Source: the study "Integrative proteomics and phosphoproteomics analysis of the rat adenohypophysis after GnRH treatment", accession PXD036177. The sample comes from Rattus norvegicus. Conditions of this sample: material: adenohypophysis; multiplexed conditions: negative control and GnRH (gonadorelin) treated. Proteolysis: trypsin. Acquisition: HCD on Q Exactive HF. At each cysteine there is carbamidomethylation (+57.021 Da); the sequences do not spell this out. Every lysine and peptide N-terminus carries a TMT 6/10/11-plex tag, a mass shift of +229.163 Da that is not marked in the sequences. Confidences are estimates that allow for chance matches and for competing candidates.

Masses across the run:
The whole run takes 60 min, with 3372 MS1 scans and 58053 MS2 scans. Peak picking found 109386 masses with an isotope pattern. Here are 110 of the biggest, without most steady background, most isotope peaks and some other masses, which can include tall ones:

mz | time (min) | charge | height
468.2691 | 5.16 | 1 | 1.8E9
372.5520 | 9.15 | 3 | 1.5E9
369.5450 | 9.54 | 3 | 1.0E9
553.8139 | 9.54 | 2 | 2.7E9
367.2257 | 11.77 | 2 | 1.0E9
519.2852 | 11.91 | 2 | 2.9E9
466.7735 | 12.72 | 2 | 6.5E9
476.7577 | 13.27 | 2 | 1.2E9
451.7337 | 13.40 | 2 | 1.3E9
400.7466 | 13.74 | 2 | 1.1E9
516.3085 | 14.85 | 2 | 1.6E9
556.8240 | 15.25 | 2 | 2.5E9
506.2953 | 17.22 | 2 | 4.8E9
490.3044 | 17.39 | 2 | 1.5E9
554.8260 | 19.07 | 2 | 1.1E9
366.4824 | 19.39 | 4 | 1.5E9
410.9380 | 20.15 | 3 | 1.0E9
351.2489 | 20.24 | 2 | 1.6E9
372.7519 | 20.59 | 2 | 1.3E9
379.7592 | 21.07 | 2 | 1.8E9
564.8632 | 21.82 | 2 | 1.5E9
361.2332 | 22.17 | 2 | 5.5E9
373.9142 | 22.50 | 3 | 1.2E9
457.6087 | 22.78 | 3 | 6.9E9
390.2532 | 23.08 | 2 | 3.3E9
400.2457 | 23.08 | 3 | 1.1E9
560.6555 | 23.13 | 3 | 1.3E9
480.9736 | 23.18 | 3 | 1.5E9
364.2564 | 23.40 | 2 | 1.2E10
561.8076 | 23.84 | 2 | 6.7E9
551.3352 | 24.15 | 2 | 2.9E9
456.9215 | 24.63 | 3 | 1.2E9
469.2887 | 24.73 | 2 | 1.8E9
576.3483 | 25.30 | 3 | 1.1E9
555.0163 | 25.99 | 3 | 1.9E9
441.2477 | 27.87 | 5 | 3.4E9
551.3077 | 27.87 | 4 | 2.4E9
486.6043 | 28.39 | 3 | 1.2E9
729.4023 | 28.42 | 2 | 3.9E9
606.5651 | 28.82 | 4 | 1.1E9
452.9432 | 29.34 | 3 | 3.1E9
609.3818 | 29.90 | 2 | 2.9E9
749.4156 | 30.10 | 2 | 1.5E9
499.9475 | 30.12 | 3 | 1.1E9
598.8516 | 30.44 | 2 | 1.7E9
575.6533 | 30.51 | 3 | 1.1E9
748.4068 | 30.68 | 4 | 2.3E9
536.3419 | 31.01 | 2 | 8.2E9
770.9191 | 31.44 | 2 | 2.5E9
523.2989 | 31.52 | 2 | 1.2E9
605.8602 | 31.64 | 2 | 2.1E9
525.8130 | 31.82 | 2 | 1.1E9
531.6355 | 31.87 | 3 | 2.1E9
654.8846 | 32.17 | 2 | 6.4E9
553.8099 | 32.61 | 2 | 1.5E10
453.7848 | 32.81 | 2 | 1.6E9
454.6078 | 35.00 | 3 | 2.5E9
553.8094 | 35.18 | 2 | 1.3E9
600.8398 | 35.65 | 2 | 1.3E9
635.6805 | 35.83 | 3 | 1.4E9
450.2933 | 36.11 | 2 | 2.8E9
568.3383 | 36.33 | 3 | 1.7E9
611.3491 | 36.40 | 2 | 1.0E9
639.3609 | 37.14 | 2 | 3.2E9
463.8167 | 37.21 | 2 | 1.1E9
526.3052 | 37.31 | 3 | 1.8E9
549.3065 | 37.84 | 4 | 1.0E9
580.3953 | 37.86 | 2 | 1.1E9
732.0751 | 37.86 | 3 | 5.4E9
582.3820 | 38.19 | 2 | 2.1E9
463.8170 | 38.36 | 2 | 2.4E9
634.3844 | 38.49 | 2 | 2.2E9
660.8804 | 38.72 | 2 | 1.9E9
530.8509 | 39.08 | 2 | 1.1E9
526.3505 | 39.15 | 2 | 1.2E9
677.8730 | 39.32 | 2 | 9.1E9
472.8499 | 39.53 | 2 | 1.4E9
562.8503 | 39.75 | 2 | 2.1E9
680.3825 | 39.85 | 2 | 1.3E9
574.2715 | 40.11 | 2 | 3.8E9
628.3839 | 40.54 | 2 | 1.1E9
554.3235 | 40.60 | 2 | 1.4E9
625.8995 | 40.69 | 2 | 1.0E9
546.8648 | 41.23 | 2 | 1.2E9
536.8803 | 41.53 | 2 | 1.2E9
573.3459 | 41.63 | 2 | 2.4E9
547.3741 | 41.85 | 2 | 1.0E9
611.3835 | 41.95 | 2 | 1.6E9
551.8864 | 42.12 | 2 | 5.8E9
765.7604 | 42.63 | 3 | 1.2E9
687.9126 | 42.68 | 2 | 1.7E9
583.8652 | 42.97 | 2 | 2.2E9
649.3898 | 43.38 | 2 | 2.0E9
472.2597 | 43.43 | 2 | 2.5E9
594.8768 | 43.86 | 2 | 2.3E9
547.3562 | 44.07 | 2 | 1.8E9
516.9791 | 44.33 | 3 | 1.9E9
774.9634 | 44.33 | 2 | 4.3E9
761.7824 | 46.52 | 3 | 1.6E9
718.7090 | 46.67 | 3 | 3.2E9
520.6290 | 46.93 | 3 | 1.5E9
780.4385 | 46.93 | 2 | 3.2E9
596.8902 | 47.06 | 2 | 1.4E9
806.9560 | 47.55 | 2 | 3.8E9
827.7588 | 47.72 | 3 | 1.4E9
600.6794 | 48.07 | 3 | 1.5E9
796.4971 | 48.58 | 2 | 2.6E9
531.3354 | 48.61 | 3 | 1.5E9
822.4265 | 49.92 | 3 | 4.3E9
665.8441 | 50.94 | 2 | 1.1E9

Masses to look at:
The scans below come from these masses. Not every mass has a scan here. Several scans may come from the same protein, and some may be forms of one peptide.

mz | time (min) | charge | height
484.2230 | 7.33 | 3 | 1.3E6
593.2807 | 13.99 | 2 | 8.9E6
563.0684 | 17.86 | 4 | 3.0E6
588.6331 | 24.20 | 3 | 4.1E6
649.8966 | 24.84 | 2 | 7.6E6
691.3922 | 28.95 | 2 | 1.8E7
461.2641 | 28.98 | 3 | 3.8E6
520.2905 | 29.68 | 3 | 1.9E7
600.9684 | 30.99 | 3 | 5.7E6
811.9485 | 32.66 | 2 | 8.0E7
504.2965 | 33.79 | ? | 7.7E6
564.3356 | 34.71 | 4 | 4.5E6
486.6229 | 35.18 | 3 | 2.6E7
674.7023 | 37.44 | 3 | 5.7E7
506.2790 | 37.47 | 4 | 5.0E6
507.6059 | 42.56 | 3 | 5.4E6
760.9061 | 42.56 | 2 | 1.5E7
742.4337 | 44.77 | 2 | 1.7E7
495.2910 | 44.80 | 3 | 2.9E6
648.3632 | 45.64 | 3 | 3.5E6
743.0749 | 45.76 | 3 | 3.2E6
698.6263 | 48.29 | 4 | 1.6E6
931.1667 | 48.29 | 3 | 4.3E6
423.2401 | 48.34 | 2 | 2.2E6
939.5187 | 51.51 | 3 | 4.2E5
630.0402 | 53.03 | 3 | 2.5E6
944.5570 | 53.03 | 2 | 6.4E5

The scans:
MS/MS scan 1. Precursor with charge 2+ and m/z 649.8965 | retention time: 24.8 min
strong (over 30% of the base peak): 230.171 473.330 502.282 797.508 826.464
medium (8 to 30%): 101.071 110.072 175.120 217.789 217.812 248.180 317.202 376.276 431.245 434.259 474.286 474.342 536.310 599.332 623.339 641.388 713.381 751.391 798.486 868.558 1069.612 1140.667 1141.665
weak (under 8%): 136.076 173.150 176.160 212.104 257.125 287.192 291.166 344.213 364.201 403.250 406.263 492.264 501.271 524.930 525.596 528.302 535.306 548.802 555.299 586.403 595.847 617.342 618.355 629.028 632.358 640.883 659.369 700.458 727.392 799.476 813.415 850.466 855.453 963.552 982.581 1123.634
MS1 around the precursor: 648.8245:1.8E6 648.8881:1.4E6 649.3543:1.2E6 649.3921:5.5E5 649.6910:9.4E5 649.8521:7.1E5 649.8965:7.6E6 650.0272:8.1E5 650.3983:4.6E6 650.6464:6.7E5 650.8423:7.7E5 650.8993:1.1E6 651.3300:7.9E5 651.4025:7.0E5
Fragment assignments: 376.276 y1+, 473.330 y2+, 586.403 y3+, 700.458 y4+, 797.508 y5+, 868.558 y6+, 982.581 y7+, 317.202 b1+, 431.245 b2+, 502.282 b3+, 599.332 b4+, 713.381 b5+, 826.464 b6+, 403.250 a2+, 474.286 a3+, 640.883 parent-H2O++, 641.388 parent-NH3++, 212.104 internal PN, 230.171 cleaved tag
Likeliest peptide: SNAPNIPK
Confidence: secure
Probable co-eluting peptide: NPSAQQQLVQSCK, charge 3, m/z 649.36; its peaks: 528.302 b3+, 536.310 y2+, 623.339 y3+, 727.392 b5+, 751.391 y4+, 850.466 y5+, 855.453 b6+, 963.552 y6+

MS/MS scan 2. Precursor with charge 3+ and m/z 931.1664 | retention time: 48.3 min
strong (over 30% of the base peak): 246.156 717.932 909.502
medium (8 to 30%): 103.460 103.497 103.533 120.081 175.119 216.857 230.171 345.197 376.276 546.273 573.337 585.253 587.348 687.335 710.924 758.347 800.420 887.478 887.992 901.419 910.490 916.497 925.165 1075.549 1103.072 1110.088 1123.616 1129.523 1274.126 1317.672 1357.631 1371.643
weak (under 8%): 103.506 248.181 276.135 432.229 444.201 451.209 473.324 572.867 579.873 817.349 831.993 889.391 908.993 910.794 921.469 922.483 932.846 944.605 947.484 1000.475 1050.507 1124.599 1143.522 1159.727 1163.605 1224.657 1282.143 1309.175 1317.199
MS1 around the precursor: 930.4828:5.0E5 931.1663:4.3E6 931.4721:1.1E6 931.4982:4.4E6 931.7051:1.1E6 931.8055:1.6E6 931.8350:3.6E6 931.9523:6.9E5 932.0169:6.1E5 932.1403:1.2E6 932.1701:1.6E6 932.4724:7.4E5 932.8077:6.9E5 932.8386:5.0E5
Fragment assignments: 175.119 y1+, 587.348 y5+, 944.605 y6+, 579.873 y8++, 717.932 y10++, 831.993 y12++, 1123.616 y17++, 345.197 b1+, 432.229 b2+, 546.273 b3+, 758.347 b5+, 1000.475 b7+, 1129.523 b8+, 1357.631 b10+, 1103.072 b15++, 1309.175 b19++, 887.992 y13-NH3++, 925.165 parent-H2O+++, 120.081 imm. F, 230.171 cleaved tag
Likeliest peptide: DSNPDEIEIDFETLKPTTLR
Confidence: secure

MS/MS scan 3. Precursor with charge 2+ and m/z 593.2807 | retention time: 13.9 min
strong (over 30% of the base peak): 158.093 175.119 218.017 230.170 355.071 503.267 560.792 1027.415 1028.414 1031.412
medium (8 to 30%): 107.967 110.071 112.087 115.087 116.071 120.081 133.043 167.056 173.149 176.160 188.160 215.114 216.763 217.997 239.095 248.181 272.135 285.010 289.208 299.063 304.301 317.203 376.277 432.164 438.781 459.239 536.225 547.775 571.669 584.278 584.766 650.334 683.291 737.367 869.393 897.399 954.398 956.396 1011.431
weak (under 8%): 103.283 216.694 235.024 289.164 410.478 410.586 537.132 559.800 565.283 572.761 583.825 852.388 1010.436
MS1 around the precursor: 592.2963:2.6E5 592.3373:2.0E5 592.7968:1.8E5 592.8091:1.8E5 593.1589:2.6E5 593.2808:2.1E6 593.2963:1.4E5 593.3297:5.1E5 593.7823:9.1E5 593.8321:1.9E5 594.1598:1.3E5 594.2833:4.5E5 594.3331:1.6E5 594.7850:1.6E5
Fragment assignments: 175.119 y1+, 289.164 y3+, 536.225 y5+, 683.291 y6+, 317.203 b1+, 503.267 b3+, 650.334 b4+, 737.367 b5+, 897.399 b6+, 158.093 y1-NH3+, 215.114 y2-NH3+, 272.135 y3-NH3+, 432.164 y4-NH3+, 289.208 a1+, 584.278 parent-H2O++, 584.766 parent-NH3++, 112.087 imm. R-NH3, 120.081 imm. F, 133.043 imm. C(cam), 230.170 cleaved tag
Likeliest peptide: SGEFSCGGR
Confidence: secure

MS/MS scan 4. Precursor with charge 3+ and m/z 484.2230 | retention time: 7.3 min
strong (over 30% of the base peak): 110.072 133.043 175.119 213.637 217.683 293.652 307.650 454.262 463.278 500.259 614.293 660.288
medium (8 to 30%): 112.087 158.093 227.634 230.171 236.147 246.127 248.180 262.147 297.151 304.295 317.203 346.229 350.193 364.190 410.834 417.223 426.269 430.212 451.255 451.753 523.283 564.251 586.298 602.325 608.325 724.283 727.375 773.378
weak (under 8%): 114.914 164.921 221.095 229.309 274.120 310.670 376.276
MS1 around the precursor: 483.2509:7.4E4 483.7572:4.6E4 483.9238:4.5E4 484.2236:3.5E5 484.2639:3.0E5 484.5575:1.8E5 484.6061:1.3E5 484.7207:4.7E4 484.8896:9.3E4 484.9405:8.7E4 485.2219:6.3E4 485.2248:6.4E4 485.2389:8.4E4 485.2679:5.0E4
Fragment assignments: 175.119 y1+, 417.223 y3+, 564.251 y4+, 724.283 y5+, 317.203 b1+, 454.262 b2+, 227.634 b2++, 614.293 b3+, 307.650 b3++, 727.375 b4+, 364.190 b4++, 158.093 y1-NH3+, 500.259 y4-CH4SO+, 274.120 y4-NH3++, 660.288 y5-CH4SO+, 426.269 a2+, 586.298 a3+, 110.072 imm. H, 112.087 imm. R-NH3, 133.043 imm. C(cam), 230.171 cleaved tag
Likeliest peptide: SHCICM[+15.9949]NQR
Confidence: secure

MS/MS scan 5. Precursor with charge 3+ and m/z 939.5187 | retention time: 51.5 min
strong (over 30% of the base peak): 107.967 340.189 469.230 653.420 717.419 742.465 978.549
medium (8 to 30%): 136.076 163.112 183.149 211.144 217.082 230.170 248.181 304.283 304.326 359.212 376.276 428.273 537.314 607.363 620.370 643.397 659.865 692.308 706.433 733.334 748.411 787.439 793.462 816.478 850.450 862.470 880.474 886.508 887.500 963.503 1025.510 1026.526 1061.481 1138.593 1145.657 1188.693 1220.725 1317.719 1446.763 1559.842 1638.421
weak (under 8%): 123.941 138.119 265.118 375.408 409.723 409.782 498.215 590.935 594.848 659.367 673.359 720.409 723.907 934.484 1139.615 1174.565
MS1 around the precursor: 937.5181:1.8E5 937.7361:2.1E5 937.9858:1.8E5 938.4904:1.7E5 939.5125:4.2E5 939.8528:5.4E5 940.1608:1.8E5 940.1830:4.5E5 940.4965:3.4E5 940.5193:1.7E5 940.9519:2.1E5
Fragment assignments: 376.276 y1+, 620.370 y3+, 717.419 y4+, 359.212 y4++, 880.474 y5+, 607.363 b3+, 706.433 b4+, 793.462 b5+, 978.549 b7+, 1188.693 b9+, 1317.719 b10+, 1446.763 b11+, 1559.842 b12+, 653.420 y4-CH4SO+, 816.478 y5-CH4SO+, 1026.526 y6-NH3+, 862.470 y12-H2O++, 340.189 internal PLE, 469.230 internal PLEE, 136.076 imm. Y, 230.170 cleaved tag
Likeliest peptide: TYLVSGQPLEEIITYYPPM[+15.9949]K
Confidence: probable

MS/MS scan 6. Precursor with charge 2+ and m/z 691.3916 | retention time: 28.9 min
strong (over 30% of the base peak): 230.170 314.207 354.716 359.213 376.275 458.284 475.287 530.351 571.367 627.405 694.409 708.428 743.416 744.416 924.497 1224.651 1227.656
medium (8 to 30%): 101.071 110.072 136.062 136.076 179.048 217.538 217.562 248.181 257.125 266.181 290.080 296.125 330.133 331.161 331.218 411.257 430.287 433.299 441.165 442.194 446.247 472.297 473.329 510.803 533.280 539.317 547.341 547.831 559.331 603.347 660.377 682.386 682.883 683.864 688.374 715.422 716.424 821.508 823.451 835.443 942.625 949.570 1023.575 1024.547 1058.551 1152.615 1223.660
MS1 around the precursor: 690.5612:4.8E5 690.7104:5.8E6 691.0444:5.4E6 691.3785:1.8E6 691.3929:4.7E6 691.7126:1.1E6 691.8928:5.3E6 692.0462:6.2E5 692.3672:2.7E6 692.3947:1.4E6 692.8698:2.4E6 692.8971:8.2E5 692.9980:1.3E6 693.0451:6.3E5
Fragment assignments: 376.275 y1+, 547.341 y3+, 694.409 y4+, 823.451 y5+, 924.497 y6+, 1023.575 y7+, 359.213 b1+, 458.284 b2+, 559.331 b3+, 688.374 b4+, 835.443 b5+, 331.218 a1+, 430.287 a2+, 660.377 a4+, 682.386 parent-H2O++, 682.883 parent-NH3++, 230.170 cleaved tag
Likeliest peptide: EVTEFGNK
Confidence: secure
Probable co-eluting peptide: TDSPLPSEQASTPPGK, charge 3, m/z 690.71; its peaks: 433.299 y2+, 446.247 b2+, 530.351 y3+, 533.280 b3+, 627.405 y4+, 743.416 b5+

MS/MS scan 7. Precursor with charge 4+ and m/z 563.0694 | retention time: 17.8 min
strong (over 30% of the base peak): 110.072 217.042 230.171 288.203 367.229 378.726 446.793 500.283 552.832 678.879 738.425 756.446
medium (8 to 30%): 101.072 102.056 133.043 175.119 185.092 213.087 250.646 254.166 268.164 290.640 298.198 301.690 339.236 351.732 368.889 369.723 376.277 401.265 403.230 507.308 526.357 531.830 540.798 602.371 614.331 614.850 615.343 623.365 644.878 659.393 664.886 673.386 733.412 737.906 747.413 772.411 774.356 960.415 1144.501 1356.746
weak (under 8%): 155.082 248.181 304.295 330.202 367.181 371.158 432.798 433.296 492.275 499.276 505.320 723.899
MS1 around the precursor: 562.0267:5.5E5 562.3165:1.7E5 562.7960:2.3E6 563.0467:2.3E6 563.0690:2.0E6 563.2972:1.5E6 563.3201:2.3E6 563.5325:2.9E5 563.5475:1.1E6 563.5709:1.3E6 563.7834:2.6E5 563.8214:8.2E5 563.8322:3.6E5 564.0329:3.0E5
Fragment assignments: 376.277 y1+, 505.320 y2+, 602.371 y3+, 301.690 y3++, 659.393 y4+, 330.202 y4++, 756.446 y5+, 378.726 y5++, 351.732 b2++, 401.265 b3++, 507.308 b5++, 614.850 b7++, 1356.746 b8+, 678.879 b8++, 747.413 b9++, 738.425 y5-H2O+, 369.723 y5-H2O++, 101.072 imm. Q, 102.056 imm. E, 110.072 imm. H, 230.171 cleaved tag
Likeliest peptide: KDVPDSQQHPGPEK
Confidence: secure

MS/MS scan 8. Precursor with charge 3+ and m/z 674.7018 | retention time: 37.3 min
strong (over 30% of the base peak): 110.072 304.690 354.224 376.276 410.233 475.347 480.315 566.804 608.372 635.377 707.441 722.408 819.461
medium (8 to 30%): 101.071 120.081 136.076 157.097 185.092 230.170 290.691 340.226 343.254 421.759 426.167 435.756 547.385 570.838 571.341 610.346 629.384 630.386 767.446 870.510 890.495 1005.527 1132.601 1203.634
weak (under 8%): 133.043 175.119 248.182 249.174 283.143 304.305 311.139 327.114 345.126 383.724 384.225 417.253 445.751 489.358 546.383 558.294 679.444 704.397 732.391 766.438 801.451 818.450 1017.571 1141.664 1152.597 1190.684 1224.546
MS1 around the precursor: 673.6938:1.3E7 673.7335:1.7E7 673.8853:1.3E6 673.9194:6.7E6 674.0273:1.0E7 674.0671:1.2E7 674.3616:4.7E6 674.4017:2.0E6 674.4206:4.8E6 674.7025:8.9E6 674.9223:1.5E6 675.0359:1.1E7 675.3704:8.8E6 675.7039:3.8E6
Fragment assignments: 376.276 y1+, 475.347 y2+, 635.377 y3+, 722.408 y4+, 819.461 y5+, 410.233 y5++, 890.495 y6+, 445.751 y6++, 1005.527 y7+, 1152.597 y8+, 343.254 b1+, 480.315 b2+, 608.372 b3+, 304.690 b3++, 707.441 b4+, 354.224 b4++, 870.510 b5+, 435.756 b5++, 1017.571 b6+, 1132.601 b7+, 566.804 b7++, 1203.634 b8+, 704.397 y4-H2O+, 801.451 y5-H2O+, 558.294 b7-NH3++, 679.444 a4+, 157.097 internal PS-CO, 185.092 internal PS, 283.143 internal YF-CO, 311.139 internal YF, 426.167 internal YFD, 101.071 imm. Q, 110.072 imm. H, 120.081 imm. F, 133.043 imm. C(cam), 136.076 imm. Y, 230.170 cleaved tag
Likeliest peptide: LHQVYFDAPSCVK
Confidence: secure

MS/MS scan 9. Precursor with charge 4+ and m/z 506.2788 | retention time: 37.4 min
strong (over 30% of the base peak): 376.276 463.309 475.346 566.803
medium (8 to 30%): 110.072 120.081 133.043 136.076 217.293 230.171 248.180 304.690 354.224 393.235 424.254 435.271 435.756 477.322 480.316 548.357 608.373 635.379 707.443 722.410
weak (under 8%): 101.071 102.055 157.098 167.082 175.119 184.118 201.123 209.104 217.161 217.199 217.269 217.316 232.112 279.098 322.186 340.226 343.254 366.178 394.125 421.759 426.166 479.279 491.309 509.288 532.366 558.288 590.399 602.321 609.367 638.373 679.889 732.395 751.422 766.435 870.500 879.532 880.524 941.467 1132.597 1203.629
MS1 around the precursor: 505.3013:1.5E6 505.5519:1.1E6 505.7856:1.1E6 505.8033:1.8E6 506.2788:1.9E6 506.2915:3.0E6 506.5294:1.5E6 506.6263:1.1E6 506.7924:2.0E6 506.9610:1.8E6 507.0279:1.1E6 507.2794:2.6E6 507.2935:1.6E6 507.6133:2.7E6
Same neutral mass as scan 8, in a different charge state and at about the same time. Shared peaks include scan 8's b5++, b7+, b7++, b8+, y1+, y2+, y3+ and y4+.
Fragment assignments: 376.276 y1+, 475.346 y2+, 635.379 y3+, 722.410 y4+, 343.254 b1+, 480.316 b2+, 608.373 b3+, 304.690 b3++, 707.443 b4+, 354.224 b4++, 870.500 b5+, 435.756 b5++, 509.288 b6++, 1132.597 b7+, 566.803 b7++, 1203.629 b8+, 602.321 b8++, 558.288 b7-NH3++, 426.166 internal YFD, 101.071 imm. Q, 110.072 imm. H, 120.081 imm. F, 133.043 imm. C(cam), 136.076 imm. Y, 230.171 cleaved tag
Likeliest peptide: LHQVYFDAPSCVK
Confidence: secure

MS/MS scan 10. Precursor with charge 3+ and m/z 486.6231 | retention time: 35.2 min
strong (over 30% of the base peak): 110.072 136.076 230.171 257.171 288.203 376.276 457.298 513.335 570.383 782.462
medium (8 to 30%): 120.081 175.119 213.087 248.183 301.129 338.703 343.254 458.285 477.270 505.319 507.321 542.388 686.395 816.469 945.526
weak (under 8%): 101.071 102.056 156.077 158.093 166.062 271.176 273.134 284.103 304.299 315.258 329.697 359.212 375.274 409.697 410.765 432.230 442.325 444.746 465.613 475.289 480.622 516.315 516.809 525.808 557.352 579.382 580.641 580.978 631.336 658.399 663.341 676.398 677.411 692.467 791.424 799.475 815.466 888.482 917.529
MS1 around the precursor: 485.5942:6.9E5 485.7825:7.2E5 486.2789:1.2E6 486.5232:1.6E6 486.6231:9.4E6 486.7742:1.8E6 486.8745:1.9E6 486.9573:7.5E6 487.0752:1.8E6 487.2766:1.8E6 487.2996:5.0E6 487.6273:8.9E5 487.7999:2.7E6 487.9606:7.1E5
Fragment assignments: 376.276 y1+, 513.335 y2+, 257.171 y2++, 676.398 y3+, 338.703 y3++, 791.424 y4+, 888.482 y5+, 444.746 y5++, 343.254 b1+, 457.298 b2+, 570.383 b3+, 782.462 b5+, 945.526 b6+, 315.258 a1+, 542.388 a3+, 917.529 a6+, 480.622 parent-H2O+++, 213.087 internal PD, 273.134 internal YH-CO, 301.129 internal YH, 110.072 imm. H, 136.076 imm. Y, 230.171 cleaved tag
Likeliest peptide: LNLPDYHK
Confidence: secure

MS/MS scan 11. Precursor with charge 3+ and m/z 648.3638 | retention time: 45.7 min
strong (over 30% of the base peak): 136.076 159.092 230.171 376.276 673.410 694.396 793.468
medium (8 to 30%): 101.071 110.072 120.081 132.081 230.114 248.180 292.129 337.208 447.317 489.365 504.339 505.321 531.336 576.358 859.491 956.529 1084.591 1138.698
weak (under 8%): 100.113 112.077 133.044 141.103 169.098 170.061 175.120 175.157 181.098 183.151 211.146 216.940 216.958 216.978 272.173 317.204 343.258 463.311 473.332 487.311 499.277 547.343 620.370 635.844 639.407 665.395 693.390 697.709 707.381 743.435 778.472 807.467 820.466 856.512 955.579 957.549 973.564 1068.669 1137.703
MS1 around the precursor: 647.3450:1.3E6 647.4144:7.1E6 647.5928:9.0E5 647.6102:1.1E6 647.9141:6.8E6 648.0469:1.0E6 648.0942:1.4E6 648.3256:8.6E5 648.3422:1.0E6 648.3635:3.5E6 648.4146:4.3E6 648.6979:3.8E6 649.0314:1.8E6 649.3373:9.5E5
Fragment assignments: 376.276 y1+, 505.321 y2+, 576.358 y3+, 673.410 y4+, 337.208 y4++, 859.491 y5+, 531.336 b3+, 694.396 b4+, 793.468 b5+, 956.529 b6+, 1084.591 b7+, 487.311 y2-H2O+, 141.103 internal PA-CO, 169.098 internal PA, 292.129 internal YQ, 101.071 imm. Q, 136.076 imm. Y, 159.092 imm. W, 230.171 cleaved tag
Likeliest peptide: TTVYVYQWPAEK
Confidence: secure

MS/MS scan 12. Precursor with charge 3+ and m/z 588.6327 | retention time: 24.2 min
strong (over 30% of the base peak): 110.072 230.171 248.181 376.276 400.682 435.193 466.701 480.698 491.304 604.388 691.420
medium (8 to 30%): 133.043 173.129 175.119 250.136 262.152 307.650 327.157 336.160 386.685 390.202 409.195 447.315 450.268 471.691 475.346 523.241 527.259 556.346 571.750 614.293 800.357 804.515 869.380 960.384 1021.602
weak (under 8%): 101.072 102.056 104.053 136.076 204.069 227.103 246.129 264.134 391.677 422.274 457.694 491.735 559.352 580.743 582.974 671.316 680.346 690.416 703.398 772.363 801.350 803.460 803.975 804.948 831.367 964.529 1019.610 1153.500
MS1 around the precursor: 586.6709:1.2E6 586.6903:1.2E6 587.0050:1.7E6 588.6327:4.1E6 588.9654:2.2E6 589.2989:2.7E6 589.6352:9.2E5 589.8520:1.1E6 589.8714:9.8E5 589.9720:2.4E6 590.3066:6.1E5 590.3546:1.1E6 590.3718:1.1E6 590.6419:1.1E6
Fragment assignments: 376.276 y1+, 491.304 y2+, 604.388 y3+, 691.420 y4+, 964.529 y6+, 390.202 b1+, 527.259 b2+, 264.134 b2++, 614.293 b3+, 307.650 b3++, 671.316 b4+, 336.160 b4++, 800.357 b5+, 400.682 b5++, 960.384 b6+, 480.698 b6++, 327.157 b4-H2O++, 391.677 b5-H2O++, 471.691 b6-H2O++, 571.750 b8-H2O++, 772.363 a5+, 102.056 imm. E, 110.072 imm. H, 133.043 imm. C(cam), 230.171 cleaved tag
Likeliest peptide: CHSGECISLDK
Confidence: secure

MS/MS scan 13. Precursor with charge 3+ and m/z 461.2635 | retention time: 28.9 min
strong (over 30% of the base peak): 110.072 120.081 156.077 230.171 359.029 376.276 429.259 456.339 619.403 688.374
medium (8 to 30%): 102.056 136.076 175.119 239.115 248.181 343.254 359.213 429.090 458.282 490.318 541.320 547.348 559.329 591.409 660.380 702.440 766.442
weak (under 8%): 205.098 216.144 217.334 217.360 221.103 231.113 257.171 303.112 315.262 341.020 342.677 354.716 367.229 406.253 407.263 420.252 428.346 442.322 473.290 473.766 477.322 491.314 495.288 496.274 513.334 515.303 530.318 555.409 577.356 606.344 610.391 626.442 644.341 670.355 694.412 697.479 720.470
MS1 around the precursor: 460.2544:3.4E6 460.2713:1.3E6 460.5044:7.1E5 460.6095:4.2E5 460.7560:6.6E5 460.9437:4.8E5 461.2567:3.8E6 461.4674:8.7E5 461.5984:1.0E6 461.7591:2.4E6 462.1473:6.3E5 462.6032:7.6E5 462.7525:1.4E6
The same neutral mass as scan 6, at another charge and at about the same time. The peaks in common include scan 6's b1+, b2+, b3+, b4+, y1+, y3+ and y4+.
Fragment assignments: 376.276 y1+, 490.318 y2+, 547.348 y3+, 694.412 y4+, 359.213 b1+, 458.282 b2+, 559.329 b3+, 688.374 b4+, 473.290 y2-NH3+, 530.318 y3-NH3+, 541.320 b3-H2O+, 670.355 b4-H2O+, 660.380 a4+, 102.056 imm. E, 120.081 imm. F, 230.171 cleaved tag
Likeliest peptide: EVTEFGNK
Confidence: secure

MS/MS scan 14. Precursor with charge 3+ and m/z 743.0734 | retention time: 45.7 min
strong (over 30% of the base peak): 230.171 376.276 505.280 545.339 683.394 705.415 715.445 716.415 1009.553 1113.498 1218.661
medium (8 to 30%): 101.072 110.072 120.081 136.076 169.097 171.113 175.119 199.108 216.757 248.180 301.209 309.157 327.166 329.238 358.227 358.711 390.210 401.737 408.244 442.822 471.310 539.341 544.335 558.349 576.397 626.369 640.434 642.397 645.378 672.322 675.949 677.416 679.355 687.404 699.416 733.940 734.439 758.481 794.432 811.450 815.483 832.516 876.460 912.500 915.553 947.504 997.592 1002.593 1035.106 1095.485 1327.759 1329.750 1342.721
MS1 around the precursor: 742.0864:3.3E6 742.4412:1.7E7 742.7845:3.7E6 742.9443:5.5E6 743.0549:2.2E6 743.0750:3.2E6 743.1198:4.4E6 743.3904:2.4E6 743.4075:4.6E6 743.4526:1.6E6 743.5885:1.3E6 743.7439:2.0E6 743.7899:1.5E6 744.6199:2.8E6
Fragment assignments: 376.276 y1+, 539.341 y2+, 626.369 y3+, 683.394 y4+, 811.450 y5+, 912.500 y6+, 1009.553 y7+, 505.280 y7++, 358.227 b1+, 471.310 b2+, 558.349 b3+, 705.415 b4+, 915.553 b6+, 1002.593 b7+, 1218.661 b9+, 794.432 y5-NH3+, 687.404 b4-H2O+, 677.416 a4+, 171.113 internal PT-CO, 199.108 internal PT, 309.157 internal PTQ-H2O, 327.166 internal PTQ, 101.072 imm. Q, 120.081 imm. F, 136.076 imm. Y, 230.171 cleaved tag
Likeliest peptide: QLSFPLSSEPTQGSYK
Confidence: secure

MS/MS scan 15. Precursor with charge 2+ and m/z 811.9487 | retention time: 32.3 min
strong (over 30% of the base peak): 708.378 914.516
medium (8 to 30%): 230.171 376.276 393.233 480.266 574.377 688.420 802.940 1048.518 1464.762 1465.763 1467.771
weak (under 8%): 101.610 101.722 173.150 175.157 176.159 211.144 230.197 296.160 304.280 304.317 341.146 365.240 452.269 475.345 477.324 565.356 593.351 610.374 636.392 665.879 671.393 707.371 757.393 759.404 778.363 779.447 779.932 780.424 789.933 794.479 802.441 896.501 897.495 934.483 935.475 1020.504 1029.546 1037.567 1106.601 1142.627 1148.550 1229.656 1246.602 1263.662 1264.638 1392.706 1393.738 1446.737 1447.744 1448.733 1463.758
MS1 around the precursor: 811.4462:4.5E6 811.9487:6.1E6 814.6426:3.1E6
Fragment assignments: 376.276 y1+, 477.324 y2+, 574.377 y3+, 688.420 y4+, 914.516 y6+, 1029.546 y7+, 1142.627 y8+, 1229.656 y9+, 393.233 b1+, 480.266 b2+, 593.351 b3+, 708.378 b4+, 1048.518 b7+, 671.393 y4-NH3+, 896.501 y6-H2O+, 897.495 y6-NH3+, 365.240 a1+, 452.269 a2+, 565.356 a3+, 802.441 parent-H2O++, 802.940 parent-NH3++, 341.146 internal PEN, 230.171 cleaved tag
Likeliest peptide: YSLDPENPTK with an M+1 precursor
Confidence: probable

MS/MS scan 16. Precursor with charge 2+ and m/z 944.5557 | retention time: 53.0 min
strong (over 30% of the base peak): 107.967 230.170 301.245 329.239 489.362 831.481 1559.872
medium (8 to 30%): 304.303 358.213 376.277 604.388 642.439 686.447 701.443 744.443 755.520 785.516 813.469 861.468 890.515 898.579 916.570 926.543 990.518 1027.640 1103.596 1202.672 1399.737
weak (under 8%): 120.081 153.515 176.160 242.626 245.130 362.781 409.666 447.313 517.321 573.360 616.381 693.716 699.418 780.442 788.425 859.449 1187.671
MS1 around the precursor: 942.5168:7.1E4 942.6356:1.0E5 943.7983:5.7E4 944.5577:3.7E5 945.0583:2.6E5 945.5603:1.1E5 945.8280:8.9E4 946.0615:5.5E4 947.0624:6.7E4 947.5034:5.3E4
Fragment assignments: 376.277 y1+, 489.362 y2+, 604.388 y3+, 701.443 y4+, 861.468 y5+, 990.518 y6+, 1103.596 y7+, 1202.672 y8+, 1559.872 y11+, 780.442 y11++, 329.239 b1+, 573.360 b3+, 686.447 b4+, 785.516 b5+, 1027.640 b7+, 1187.671 b8+, 1399.737 b10+, 301.245 a1+, 245.130 internal PF, 358.213 internal PFL, 120.081 imm. F, 230.170 cleaved tag
Likeliest peptide: VPFLVLECPN[+0.9840]LK
Confidence: secure

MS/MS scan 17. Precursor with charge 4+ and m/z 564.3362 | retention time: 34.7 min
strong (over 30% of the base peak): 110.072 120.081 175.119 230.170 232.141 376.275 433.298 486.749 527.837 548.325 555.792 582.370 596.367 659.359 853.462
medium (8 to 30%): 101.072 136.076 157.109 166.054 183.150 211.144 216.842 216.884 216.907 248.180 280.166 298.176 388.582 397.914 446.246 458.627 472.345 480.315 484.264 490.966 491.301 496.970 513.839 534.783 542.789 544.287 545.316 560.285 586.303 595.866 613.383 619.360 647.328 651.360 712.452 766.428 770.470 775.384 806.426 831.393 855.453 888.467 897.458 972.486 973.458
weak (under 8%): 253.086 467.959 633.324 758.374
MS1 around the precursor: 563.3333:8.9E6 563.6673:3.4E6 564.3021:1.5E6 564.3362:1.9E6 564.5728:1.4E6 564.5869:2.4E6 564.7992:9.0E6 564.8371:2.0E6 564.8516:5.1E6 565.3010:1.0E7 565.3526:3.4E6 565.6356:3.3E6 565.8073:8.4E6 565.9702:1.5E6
Fragment assignments: 376.275 y1+, 433.298 y2+, 548.325 y3+, 619.360 y4+, 766.428 y5+, 853.462 y6+, 527.837 b6++, 596.367 b7++, 397.914 b7+++, 467.959 b9+++, 496.970 b10+++, 280.166 internal PLS-H2O, 298.176 internal PLS, 110.072 imm. H, 120.081 imm. F, 230.170 cleaved tag
Likeliest peptide: IEKPGAHPLSFADGK
Confidence: secure

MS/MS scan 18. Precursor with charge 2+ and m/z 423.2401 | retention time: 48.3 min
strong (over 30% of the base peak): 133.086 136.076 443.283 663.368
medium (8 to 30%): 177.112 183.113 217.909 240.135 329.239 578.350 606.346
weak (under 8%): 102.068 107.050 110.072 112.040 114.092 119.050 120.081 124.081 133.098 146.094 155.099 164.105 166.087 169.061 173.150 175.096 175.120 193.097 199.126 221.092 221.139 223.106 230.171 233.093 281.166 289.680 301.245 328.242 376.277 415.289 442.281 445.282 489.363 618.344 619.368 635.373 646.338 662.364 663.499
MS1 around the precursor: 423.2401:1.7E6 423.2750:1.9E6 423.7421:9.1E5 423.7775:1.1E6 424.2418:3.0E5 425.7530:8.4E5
Fragment assignments: none made
Likeliest peptide: none found

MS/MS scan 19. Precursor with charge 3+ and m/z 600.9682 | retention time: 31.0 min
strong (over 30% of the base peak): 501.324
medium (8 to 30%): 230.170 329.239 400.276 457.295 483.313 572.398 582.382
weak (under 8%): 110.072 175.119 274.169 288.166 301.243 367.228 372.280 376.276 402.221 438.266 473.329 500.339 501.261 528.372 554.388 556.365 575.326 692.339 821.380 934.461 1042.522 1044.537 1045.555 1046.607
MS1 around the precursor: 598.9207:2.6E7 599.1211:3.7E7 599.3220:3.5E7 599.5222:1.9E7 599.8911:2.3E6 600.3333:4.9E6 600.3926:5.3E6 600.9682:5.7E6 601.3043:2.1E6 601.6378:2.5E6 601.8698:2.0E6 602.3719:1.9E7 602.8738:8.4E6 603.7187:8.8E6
Fragment assignments: 175.119 y1+, 367.228 b1+, 438.266 b2+, 575.326 b3+, 288.166 b3++, 402.221 b5++, 1045.555 b7+, 692.339 y6-CH4SO+, 821.380 y7-CH4SO+, 934.461 y8-CH4SO+, 110.072 imm. H, 230.170 cleaved tag
Likeliest peptide: HAHLDIEAFTM[+15.9949]DR
Confidence: favoured

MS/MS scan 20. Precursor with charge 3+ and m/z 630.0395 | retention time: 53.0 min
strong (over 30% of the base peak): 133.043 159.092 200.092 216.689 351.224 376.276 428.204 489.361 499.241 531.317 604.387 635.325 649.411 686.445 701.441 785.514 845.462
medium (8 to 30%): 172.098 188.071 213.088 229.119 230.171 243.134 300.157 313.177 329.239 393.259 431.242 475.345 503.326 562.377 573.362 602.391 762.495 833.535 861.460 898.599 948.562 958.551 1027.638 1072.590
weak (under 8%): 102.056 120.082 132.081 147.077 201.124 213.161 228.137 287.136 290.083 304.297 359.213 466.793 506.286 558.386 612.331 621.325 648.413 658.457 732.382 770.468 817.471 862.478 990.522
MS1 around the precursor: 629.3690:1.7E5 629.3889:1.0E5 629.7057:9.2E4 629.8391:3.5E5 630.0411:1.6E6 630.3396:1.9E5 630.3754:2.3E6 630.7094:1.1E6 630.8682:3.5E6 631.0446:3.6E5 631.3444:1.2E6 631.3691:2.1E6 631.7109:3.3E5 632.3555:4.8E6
Same neutral mass as scan 16, in a different charge state and at about the same time. The peaks in common include that scan's b4+, b5+, b7+, y1+, y2+, y3+, y4+ and y6+.
Fragment assignments: 376.276 y1+, 489.361 y2+, 604.387 y3+, 701.441 y4+, 351.224 y4++, 431.242 y5++, 990.522 y6+, 329.239 b1+, 573.362 b3+, 686.445 b4+, 785.514 b5+, 898.599 b6+, 1027.638 b7+, 201.124 internal N[+0.9840]L-CO, 213.088 internal PN[+0.9840], 213.161 internal LV, 229.119 internal N[+0.9840]L, 243.134 internal LE, 290.083 internal EC, 102.056 imm. E, 120.082 imm. F, 133.043 imm. C(cam), 230.171 cleaved tag
Likeliest peptide: VPFLVLECPN[+0.9840]LK
Confidence: secure

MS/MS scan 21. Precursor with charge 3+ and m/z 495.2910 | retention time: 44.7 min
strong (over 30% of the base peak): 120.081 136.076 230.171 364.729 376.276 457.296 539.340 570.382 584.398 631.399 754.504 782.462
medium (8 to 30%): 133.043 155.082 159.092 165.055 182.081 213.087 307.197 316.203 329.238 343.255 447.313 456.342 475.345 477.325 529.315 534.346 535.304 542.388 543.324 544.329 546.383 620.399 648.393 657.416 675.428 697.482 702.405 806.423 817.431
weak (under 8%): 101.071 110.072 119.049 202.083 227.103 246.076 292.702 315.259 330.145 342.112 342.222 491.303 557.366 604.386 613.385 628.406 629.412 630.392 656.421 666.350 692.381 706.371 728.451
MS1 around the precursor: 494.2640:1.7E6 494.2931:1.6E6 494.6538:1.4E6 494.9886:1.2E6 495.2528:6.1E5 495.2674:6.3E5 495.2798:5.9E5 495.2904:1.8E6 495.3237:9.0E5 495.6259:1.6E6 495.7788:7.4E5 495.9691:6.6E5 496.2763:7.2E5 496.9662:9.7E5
Fragment assignments: 376.276 y1+, 539.340 y2+, 702.405 y3+, 817.431 y4+, 343.255 b1+, 457.296 b2+, 570.382 b3+, 782.462 b5+, 315.259 a1+, 542.388 a3+, 136.076 imm. Y, 230.171 cleaved tag
Likeliest peptide: LNLPDYYK
Confidence: secure
Probable co-eluting peptide: ILQLGPPGTK, charge 3, m/z 494.65; its peaks: 456.342 b2+, 477.325 y2+, 534.346 y3+, 584.398 b3+, 631.399 y4+, 697.482 b4+, 728.451 y5+, 754.504 b5+

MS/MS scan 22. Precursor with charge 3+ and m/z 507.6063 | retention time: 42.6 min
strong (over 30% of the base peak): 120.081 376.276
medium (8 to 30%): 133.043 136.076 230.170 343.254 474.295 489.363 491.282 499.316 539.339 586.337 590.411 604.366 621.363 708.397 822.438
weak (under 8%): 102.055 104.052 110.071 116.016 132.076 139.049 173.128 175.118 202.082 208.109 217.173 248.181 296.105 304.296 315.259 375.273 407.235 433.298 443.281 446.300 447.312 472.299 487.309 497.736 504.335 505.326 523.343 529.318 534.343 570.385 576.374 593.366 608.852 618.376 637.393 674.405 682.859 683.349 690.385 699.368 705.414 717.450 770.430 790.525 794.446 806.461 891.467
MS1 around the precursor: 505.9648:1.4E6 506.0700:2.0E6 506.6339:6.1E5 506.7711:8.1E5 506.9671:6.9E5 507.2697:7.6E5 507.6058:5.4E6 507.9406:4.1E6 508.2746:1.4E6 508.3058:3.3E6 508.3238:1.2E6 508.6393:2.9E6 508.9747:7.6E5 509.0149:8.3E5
Fragment assignments: 376.276 y1+, 539.339 y2+, 699.368 y3+, 343.254 b1+, 474.295 b2+, 621.363 b3+, 708.397 b4+, 822.438 b5+, 690.385 b4-H2O+, 315.259 a1+, 446.300 a2+, 593.366 a3+, 794.446 a5+, 202.082 internal SN, 104.052 imm. M, 120.081 imm. F, 133.043 imm. C(cam), 136.076 imm. Y, 230.170 cleaved tag
Likeliest peptide: LMFSNCYK
Confidence: secure

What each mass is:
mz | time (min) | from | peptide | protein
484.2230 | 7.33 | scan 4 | SHCICM[+15.9949]NQR | A2m
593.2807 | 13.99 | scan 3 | SGEFSCGGR | Ldlr
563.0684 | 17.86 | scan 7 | KDVPDSQQHPGPEK | Brd4
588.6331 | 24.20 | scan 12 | CHSGECISLDK | Ldlr
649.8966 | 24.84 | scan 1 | SNAPNIPK | Ostc
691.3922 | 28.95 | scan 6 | EVTEFGNK | Ptges2
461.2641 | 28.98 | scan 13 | EVTEFGNK | Ptges2
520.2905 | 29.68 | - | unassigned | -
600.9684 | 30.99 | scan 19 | HAHLDIEAFTM[+15.9949]DR (uncertain) | Ass1, if the peptide is right
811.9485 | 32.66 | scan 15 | YSLDPENPTK with an M+1 precursor | Rpl17
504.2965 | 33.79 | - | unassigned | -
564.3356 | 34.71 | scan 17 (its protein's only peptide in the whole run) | IEKPGAHPLSFADGK | Uhrf2 (rests on one peptide)
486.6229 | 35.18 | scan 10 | LNLPDYHK | a variant or close relative of Brd4
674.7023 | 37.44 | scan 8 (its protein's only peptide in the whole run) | LHQVYFDAPSCVK | Syp (rests on one peptide)
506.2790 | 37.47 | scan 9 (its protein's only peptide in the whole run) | LHQVYFDAPSCVK | Syp (rests on one peptide)
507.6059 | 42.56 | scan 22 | LMFSNCYK | Brd4
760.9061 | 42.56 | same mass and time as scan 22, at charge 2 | LMFSNCYK | Brd4
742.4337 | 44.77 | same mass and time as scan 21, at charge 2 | LNLPDYYK | Brd4
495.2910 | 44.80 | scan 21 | LNLPDYYK | Brd4
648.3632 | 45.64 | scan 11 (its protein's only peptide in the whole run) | TTVYVYQWPAEK | Entpd3 (rests on one peptide)
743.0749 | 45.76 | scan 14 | QLSFPLSSEPTQGSYK | A2m
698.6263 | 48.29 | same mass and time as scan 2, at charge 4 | DSNPDEIEIDFETLKPTTLR | a variant or close relative of Brd4
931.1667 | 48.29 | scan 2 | DSNPDEIEIDFETLKPTTLR | a variant or close relative of Brd4
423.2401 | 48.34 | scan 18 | unassigned | -
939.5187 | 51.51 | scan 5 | TYLVSGQPLEEIITYYPPM[+15.9949]K | Ptges2
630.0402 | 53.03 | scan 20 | VPFLVLECPN[+0.9840]LK | Ostc
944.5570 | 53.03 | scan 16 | VPFLVLECPN[+0.9840]LK | Ostc

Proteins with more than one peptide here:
- Scans 1, 16 and 20: 2 peptides of Oligosaccharyltransferase complex subunit OSTC (Ostc, B0K025). These scans cover residues 7-18 and 107-114 of its 149 residues.
- Scans 2, 7, 10, 21 and 22: 5 peptides of Bromodomain containing 4 (Brd4, D3ZGX8) or of its close relatives.
- Scans 3 and 12: 2 peptides of Low-density lipoprotein receptor (Ldlr, P35952). These scans cover residues 70-78 and 285-295 of its 879 residues.
- Scans 4 and 14: 2 peptides of Alpha-2-macroglobulin (A2m, P06238). These scans cover residues 192-207 and 843-851 of its 1472 residues.
- Scans 5, 6 and 13: 2 peptides of Prostaglandin E synthase 2 (Ptges2, D4AE56). These scans cover residues 173-192 and 200-207 of its 392 residues.